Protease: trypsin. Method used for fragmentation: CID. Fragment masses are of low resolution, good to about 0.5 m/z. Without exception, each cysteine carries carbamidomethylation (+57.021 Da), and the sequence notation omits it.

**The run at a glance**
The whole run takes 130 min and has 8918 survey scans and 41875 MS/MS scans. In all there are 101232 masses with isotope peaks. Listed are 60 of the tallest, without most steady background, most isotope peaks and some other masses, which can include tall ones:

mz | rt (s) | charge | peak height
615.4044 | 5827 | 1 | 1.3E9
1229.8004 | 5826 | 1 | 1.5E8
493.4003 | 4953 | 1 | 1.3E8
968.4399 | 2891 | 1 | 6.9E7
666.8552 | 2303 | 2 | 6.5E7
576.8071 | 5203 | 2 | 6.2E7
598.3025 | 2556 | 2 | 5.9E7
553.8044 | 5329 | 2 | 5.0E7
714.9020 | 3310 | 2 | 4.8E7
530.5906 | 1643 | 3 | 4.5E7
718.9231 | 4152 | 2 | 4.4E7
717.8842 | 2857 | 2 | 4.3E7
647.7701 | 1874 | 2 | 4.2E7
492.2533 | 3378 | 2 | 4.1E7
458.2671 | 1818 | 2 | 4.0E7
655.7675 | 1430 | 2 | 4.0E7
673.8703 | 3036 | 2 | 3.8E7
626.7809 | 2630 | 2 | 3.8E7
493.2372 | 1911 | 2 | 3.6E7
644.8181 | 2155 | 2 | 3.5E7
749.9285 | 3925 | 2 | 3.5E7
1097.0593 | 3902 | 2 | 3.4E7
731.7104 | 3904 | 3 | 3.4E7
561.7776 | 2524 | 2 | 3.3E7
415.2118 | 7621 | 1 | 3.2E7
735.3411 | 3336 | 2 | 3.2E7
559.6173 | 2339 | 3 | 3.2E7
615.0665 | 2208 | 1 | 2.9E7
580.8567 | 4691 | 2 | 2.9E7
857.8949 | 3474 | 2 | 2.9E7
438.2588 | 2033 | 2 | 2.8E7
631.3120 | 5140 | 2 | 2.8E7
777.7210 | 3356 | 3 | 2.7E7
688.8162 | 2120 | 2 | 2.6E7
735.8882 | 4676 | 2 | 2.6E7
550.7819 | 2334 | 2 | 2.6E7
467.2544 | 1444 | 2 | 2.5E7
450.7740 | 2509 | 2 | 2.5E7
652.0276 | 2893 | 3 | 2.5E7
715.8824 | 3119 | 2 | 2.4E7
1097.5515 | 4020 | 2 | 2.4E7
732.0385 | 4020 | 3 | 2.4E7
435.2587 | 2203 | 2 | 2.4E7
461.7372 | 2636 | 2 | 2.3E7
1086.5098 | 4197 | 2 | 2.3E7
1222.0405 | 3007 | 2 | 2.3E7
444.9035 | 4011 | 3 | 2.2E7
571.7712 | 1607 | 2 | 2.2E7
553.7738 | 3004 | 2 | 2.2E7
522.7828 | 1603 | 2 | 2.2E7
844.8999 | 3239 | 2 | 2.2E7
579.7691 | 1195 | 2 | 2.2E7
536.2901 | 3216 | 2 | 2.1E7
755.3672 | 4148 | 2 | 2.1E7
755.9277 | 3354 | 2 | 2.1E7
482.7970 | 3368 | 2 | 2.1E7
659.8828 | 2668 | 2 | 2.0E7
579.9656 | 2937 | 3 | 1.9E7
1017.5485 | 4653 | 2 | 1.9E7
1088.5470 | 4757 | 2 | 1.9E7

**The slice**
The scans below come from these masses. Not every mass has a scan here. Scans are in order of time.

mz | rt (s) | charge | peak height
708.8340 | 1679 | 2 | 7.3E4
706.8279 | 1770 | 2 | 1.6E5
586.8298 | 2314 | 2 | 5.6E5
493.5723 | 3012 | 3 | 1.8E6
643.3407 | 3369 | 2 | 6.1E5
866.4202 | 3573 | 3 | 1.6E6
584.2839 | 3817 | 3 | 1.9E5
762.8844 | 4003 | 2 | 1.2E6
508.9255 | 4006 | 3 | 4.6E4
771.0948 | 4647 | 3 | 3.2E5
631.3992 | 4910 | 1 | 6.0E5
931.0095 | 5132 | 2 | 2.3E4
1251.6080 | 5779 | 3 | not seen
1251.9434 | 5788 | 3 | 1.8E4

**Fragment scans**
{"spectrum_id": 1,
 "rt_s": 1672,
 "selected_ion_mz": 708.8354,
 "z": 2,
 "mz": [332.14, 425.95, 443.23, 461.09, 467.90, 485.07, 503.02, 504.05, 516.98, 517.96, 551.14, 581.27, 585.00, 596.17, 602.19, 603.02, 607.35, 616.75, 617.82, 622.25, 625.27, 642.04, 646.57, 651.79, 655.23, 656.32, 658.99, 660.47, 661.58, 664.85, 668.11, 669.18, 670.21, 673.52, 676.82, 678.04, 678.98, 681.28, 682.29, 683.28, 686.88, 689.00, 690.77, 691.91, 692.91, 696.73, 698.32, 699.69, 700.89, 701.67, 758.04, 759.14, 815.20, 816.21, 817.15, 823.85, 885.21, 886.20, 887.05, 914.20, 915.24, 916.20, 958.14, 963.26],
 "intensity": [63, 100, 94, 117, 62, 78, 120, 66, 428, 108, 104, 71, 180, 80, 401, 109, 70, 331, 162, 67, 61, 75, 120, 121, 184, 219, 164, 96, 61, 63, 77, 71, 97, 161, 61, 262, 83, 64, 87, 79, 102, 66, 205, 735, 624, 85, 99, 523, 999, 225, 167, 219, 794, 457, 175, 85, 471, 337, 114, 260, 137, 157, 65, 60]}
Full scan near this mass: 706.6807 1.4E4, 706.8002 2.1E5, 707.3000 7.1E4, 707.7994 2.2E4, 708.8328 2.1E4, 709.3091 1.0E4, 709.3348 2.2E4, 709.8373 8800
Marked peaks:
332.14: y3 +NAK
461.09: y4 +E
758.04: y7 +PSI
815.20: y8 +G
914.20: y9 +V
503.02: b5
602.19: b6 +V
658.99: b7 +G
485.07: b5-H2O
585.00: b6-NH3
642.04: b7-NH3
699.69: prec-H2O^2
603.02: b6 M+1
816.21: y8 M+1
915.24: y9 M+1
What it could be: {"GDSNEVGPSIENAK": 0.90}

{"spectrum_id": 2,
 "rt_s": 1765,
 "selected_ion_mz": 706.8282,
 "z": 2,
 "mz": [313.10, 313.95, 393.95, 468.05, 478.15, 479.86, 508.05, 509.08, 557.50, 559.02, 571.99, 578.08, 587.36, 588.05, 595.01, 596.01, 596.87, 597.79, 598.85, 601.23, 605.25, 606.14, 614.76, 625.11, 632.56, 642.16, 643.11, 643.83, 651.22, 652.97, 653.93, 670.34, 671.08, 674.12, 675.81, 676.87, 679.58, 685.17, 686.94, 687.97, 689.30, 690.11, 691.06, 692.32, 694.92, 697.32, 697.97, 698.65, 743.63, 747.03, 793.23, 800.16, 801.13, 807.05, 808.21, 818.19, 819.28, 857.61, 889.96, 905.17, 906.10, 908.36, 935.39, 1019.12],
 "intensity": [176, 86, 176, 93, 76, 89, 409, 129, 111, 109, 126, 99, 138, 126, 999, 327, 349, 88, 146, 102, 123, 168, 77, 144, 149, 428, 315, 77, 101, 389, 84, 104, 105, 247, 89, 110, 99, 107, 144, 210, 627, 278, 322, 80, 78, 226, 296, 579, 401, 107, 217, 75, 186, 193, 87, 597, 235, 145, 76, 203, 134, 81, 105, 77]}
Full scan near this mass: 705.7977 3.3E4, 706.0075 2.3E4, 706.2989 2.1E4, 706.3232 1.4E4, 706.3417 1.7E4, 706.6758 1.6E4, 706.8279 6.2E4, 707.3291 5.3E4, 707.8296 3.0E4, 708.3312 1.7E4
Marked peaks:
393.95: y3 +CSK
508.05: y4 +N
595.01: y5 +S
935.39: y8 +QVL
468.05: y8^2
596.87: y10^2 +QE
478.15: b4
606.14: b5 +Q
818.19: b7 +VL
905.17: b8 +S
1019.12: b9 +N
588.05: b5-H2O
800.16: b7-H2O
801.13: b7-NH3
578.08: a5
698.65: prec-NH3^2
509.08: y4 M+1
596.01: y5 M+1
819.28: b7 M+1
906.10: b8 M+1
What it could be: {"GYQEQVLSNCSK": 0.99}

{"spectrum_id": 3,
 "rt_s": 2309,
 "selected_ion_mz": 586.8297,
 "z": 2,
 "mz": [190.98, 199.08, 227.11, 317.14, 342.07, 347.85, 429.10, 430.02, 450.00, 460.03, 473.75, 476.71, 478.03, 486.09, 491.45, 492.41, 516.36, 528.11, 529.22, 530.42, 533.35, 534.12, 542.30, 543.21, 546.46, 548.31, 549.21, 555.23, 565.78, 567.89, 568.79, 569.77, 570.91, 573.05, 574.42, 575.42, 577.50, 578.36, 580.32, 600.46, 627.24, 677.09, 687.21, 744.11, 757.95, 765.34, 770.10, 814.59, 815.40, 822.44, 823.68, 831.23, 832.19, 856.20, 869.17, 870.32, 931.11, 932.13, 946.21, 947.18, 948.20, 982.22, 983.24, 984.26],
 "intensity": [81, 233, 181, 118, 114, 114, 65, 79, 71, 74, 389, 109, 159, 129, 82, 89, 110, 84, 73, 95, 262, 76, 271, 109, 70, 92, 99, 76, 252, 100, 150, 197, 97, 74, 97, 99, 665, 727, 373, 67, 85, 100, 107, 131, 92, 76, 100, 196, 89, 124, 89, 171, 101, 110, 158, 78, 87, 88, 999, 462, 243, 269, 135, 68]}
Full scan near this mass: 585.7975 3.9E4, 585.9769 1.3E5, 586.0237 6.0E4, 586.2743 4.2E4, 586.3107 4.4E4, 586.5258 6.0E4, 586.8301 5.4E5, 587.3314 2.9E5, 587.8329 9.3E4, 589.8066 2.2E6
Marked peaks:
190.98: y2 +TA
573.05: y6
687.21: y8 +GG
931.11: y10 +EN[Deamidated]
486.09: b4
770.10: b8
869.17: b9 +V
982.22: b10 +L
555.23: y6-H2O
577.50: prec-H2O^2
870.32: b9 M+1
983.24: b10 M+1
What it could be: {"IKEN[Deamidated]GGAVVLTA": 0.95}

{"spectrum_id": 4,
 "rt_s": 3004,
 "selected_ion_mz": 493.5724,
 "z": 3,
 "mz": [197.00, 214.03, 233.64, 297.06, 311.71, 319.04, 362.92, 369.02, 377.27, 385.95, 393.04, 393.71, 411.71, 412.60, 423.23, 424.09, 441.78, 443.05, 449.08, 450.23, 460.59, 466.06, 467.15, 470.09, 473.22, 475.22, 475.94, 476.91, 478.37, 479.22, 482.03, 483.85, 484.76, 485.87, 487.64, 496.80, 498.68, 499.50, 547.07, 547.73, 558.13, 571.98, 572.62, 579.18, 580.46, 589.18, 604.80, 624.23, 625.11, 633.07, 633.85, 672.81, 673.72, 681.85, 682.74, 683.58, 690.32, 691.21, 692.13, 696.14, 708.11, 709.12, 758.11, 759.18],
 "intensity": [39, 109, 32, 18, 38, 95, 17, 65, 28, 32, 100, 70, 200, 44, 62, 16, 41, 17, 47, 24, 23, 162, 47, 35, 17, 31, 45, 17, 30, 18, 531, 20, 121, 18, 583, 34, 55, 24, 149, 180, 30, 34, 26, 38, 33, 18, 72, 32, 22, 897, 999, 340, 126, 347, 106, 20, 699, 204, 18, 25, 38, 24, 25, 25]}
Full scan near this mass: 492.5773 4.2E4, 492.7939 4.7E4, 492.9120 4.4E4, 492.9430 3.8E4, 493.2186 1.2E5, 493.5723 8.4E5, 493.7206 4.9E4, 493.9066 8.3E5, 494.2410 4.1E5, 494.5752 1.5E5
Marked peaks:
319.04: y3 +GSR
466.06: y4 +F
579.18: y5 +L
708.11: y6 +E
423.23: y7^2 +H
496.80: y8^2 +F
547.73: y9^2 +T
604.80: y10^2 +D
633.07: y11^2 +G
690.32: y12^2 +N
214.03: b2 +VN
197.00: b2-NH3
470.09: b5-NH3
487.64: prec-H2O^3
467.15: y4 M+1
What it could be: {"VNGDTFHELFGSR": 0.99}

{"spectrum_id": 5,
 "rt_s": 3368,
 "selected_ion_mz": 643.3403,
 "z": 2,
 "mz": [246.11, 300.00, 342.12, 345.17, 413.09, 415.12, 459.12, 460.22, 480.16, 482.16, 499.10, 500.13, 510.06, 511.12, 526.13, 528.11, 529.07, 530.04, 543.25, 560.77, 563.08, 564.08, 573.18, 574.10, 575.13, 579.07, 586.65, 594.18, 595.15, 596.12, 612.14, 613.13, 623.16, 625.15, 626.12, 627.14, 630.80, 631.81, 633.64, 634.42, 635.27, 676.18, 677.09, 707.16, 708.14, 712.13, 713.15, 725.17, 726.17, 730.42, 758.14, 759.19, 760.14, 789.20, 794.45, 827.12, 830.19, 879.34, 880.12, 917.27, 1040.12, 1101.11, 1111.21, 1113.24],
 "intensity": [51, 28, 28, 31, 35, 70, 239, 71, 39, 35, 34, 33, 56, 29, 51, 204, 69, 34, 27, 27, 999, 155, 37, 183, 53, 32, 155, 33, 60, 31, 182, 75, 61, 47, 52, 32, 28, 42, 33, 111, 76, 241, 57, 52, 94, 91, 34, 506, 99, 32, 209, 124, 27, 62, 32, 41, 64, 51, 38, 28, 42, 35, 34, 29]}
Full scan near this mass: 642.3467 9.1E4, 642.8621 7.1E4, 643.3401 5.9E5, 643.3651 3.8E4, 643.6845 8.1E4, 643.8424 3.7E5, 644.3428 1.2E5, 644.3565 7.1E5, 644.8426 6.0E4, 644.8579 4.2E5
Marked peaks:
246.11: y2 +AR
345.17: y3 +V
459.12: y4 +N
574.10: y5 +D
758.14: y7 +IA
300.00: b3 +ALD
415.12: b4 +D
528.11: b5 +L
712.13: b7 +IA
827.12: b8 +D
510.06: b5-H2O
623.16: b6-H2O
634.42: prec-H2O^2
460.22: y4 M+1
529.07: b5 M+1
575.13: y5 M+1
713.15: b7 M+1
759.19: y7 M+1
What it could be: {"ALDDLIADNVAR": 0.99}

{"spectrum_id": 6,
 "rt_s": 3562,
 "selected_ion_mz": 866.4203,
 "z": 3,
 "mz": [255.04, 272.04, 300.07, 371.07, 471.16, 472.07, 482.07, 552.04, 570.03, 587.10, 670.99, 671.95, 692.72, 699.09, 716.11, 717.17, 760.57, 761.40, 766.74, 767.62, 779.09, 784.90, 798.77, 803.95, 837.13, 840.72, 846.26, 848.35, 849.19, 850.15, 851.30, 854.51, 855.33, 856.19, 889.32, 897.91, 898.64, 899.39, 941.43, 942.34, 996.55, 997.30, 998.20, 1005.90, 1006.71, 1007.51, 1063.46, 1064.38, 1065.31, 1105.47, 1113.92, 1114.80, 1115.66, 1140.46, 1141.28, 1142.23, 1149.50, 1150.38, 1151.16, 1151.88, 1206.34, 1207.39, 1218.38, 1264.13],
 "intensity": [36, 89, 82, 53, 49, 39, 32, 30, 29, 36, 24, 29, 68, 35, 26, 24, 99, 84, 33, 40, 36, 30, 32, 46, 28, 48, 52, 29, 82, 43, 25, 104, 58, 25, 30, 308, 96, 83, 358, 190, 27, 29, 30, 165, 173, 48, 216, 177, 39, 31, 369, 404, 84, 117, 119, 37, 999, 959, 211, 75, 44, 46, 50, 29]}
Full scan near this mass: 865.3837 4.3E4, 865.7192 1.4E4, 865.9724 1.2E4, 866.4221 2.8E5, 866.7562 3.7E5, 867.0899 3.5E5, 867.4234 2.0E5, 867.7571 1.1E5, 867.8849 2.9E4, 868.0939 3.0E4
Marked peaks:
849.19: y14^2
897.91: y15^2 +P
941.43: y16^2 +S
1005.90: y17^2 +E
1113.92: y19^2 +TD
1149.50: y20^2 +A
1206.34: y21^2 +L
300.07: b2 +WL
371.07: b3 +A
1140.46: y20-H2O^2
272.04: a2
1063.46: b9 or y18^2
What it could be: {"WLATDESPYTLQAEVNHCPPIR": 0.99}

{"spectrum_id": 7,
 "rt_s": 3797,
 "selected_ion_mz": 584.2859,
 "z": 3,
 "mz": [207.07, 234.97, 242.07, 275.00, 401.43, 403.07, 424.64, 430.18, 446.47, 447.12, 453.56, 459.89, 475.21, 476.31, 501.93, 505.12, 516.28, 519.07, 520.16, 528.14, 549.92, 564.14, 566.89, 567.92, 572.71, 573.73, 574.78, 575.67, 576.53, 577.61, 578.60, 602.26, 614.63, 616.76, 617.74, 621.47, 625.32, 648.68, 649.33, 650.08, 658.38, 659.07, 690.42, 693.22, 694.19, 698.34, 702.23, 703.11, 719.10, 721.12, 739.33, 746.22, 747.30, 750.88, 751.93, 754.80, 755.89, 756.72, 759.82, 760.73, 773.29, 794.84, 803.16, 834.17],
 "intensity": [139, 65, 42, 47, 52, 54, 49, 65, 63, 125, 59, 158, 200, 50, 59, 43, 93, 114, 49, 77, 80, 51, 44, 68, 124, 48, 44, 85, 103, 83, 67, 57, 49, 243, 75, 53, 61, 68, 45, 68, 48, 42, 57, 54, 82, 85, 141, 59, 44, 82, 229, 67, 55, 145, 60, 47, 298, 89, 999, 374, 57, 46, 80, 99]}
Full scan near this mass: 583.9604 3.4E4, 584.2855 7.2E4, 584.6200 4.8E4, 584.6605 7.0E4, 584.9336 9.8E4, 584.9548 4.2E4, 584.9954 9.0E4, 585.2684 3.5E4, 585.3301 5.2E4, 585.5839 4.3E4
Marked peaks:
447.12: y8^2
475.21: y9^2 +G
616.76: y11^2 +PW
690.42: y12^2 +F
519.07: b4
621.47: b11^2
759.82: b13^2 +FE
803.16: b14^2 +S
520.16: b4 M+1
What it could be: {"NKEFPWGPDGLFESK": 0.95}

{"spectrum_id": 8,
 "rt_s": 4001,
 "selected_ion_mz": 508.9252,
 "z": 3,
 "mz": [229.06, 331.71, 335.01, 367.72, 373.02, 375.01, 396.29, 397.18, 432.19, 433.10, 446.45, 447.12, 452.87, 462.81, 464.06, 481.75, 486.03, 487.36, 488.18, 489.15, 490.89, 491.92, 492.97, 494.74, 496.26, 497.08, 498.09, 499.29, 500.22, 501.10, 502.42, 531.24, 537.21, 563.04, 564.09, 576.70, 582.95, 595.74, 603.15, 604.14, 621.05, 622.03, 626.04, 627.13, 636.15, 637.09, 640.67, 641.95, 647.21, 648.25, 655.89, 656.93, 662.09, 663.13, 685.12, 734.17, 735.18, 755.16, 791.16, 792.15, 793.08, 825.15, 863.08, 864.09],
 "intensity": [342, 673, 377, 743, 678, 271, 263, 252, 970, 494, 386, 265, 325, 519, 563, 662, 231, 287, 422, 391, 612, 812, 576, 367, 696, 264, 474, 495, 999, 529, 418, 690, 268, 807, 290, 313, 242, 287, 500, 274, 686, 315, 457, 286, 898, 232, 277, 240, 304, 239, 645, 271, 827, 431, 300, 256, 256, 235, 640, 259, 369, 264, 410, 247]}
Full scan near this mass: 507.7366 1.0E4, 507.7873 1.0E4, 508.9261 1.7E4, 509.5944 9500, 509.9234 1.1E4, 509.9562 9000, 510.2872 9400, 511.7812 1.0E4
Marked peaks:
335.01: y3 +GMK
464.06: y4 +E
563.04: y5 +V
662.09: y6 +V
331.71: y6^2
791.16: y7 +E
396.29: y7^2
452.87: y8^2 +L
655.89: y11^2 +YNE
621.05: b5
734.17: b6 +L
367.72: b6^2
432.19: b7^2 +E
481.75: b8^2 +V
531.24: b9^2 +V
595.74: b10^2 +E
564.09: y5 M+1
622.03: b5 M+1
663.13: y6 M+1
792.15: y7 M+1
What it could be: {"TLYNELEVVEGMK": 0.99}

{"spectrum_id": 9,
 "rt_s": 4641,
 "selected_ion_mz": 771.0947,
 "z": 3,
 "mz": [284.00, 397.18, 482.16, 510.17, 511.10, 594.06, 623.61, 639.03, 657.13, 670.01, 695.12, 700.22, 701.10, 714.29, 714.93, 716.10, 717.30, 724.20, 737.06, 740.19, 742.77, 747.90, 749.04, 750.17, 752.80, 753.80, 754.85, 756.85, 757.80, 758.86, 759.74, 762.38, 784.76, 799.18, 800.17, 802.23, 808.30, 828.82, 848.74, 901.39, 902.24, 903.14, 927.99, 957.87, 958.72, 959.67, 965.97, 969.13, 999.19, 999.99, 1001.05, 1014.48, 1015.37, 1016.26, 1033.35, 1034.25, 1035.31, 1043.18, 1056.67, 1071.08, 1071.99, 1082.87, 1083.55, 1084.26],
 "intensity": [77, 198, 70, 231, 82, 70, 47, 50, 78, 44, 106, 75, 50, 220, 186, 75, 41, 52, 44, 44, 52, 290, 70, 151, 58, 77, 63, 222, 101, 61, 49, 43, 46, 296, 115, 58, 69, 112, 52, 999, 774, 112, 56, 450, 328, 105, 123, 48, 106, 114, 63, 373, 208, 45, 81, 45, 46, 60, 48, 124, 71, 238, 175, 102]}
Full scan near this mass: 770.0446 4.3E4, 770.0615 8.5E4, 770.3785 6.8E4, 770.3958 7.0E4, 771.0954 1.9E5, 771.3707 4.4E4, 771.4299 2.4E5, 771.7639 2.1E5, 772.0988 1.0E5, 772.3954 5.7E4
Marked peaks:
799.18: y6
999.19: y8 +SI
802.23: y13^2
901.39: y15^2 +PT
957.87: y16^2 +L
1014.48: y17^2 +I
1071.08: y18^2 +I
714.29: y18^3
284.00: b3 +GII
397.18: b4 +I
510.17: b5 +L
700.22: b13^2
756.85: b14^2 +I
1082.87: b19^2
747.90: b14-H2O^2
511.10: b5 M+1
800.17: y6 M+1
What it could be: {"GIIILPTEHPLQSIYDFNLK": 0.99}

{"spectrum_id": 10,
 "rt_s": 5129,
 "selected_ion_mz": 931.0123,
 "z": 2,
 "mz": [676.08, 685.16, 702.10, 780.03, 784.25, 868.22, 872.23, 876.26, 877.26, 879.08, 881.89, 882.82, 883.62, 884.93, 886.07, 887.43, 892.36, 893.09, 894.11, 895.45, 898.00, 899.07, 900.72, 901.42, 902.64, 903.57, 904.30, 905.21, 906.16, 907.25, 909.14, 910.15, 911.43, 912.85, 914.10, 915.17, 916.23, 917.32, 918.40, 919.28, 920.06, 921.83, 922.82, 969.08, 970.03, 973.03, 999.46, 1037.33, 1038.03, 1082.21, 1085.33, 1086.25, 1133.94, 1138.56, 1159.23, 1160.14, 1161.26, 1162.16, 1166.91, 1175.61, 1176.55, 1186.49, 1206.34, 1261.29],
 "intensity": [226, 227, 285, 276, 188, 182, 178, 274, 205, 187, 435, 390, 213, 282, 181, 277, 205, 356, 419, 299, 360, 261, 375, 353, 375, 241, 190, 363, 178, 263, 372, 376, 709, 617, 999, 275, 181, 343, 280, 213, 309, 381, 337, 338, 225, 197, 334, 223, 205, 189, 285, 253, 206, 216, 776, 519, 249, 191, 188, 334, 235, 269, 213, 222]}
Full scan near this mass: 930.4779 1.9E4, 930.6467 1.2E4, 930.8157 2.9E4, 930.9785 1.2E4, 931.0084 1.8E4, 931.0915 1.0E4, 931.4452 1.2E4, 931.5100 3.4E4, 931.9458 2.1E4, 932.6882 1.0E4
Marked peaks: no assignments
What it could be: not identified

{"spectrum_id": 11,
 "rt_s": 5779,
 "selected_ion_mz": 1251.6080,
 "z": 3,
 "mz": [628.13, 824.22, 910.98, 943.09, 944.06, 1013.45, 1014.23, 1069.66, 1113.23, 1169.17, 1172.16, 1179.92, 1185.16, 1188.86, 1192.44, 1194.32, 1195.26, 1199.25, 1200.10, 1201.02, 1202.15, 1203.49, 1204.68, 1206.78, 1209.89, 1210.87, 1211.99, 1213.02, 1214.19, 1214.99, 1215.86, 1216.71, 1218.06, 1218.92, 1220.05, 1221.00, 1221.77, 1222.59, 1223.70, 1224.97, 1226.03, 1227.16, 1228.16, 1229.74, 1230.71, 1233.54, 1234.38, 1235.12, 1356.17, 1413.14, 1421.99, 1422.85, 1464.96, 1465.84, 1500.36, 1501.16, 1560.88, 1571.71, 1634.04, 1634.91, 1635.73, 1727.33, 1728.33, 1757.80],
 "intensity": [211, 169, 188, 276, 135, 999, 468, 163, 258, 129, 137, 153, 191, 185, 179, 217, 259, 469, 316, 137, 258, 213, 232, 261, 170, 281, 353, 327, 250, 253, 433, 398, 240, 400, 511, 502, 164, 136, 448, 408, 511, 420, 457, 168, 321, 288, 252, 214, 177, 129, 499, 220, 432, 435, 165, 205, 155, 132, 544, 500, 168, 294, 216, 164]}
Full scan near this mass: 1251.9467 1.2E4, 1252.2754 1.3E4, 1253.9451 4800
Marked peaks:
1013.45: y19^2
1421.99: y27^2
1464.96: y28^2 +S
1501.16: y29^2 +A
1634.04: y32^2 +PGL
1215.86: b24^2
1206.78: b24-H2O^2
What it could be: {"GEWLPGLASPAYLN[Deamidated]GSLPGDNGFDPLGLAEDPENLR": 0.40, "GEWLPGLASPAYLNGSLPGDN[Deamidated]GFDPLGLAEDPENLR": 0.25, "something else": 0.35}
The peaks do not settle the modification site.

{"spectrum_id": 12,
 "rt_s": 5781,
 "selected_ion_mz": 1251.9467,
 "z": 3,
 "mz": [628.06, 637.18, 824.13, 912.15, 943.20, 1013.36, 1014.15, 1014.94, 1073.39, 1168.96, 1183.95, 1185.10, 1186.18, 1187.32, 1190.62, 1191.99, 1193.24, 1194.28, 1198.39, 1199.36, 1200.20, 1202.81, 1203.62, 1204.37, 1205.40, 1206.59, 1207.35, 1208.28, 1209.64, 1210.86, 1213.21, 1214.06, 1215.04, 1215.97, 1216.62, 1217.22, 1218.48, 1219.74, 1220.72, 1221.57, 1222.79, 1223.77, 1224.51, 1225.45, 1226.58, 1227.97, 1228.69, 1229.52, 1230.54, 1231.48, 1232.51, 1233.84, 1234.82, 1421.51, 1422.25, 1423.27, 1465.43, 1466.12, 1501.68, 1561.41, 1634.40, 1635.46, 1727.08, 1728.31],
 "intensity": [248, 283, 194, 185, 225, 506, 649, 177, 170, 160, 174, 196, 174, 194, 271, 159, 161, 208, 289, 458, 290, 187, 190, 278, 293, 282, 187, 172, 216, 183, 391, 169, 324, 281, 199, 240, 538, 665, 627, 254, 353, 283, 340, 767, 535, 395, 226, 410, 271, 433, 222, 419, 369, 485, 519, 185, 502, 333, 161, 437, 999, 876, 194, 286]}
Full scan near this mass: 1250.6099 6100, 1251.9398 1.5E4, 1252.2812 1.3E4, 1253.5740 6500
Marked peaks:
943.20: y8
1014.15: y19^2
1199.36: y23^2
1421.51: y27^2
1465.43: y28^2 +S
1634.40: y32^2
1209.64: y11-NH3
1190.62: y23-H2O^2
1224.51: b12-H2O
What it could be: {"GEWLPGLASPAYLNGSLPGDN[Deamidated]GFDPLGLAEDPENLR via the M+1 peak": 0.35, "GEWLPGLASPAYLN[Deamidated]GSLPGDNGFDPLGLAEDPENLR via the M+1 peak": 0.15, "GEWLPGLASPAYLNGSLPGDNGFDPLGLAEDPENLR via the M+2 peak": 0.05, "something else": 0.45}
The 1 Da shift has two readings: isotope or deamidation.

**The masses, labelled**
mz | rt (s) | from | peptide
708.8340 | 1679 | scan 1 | GDSNEVGPSIENAK
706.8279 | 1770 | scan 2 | GYQEQVLSNCSK
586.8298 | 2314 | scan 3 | IKEN[Deamidated]GGAVVLTA
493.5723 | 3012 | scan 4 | VNGDTFHELFGSR
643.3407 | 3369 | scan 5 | ALDDLIADNVAR
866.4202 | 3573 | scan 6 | WLATDESPYTLQAEVNHCPPIR
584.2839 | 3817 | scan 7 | NKEFPWGPDGLFESK
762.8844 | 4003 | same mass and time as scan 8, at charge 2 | TLYNELEVVEGMK
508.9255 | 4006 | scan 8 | TLYNELEVVEGMK
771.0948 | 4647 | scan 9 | GIIILPTEHPLQSIYDFNLK
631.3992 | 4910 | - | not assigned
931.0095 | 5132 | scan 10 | not assigned
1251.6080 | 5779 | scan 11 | GEWLPGLASPAYLN[Deamidated]GSLPGDNGFDPLGLAEDPENLR (only a guess)
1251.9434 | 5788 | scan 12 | GEWLPGLASPAYLNGSLPGDN[Deamidated]GFDPLGLAEDPENLR via the M+1 peak (only a guess)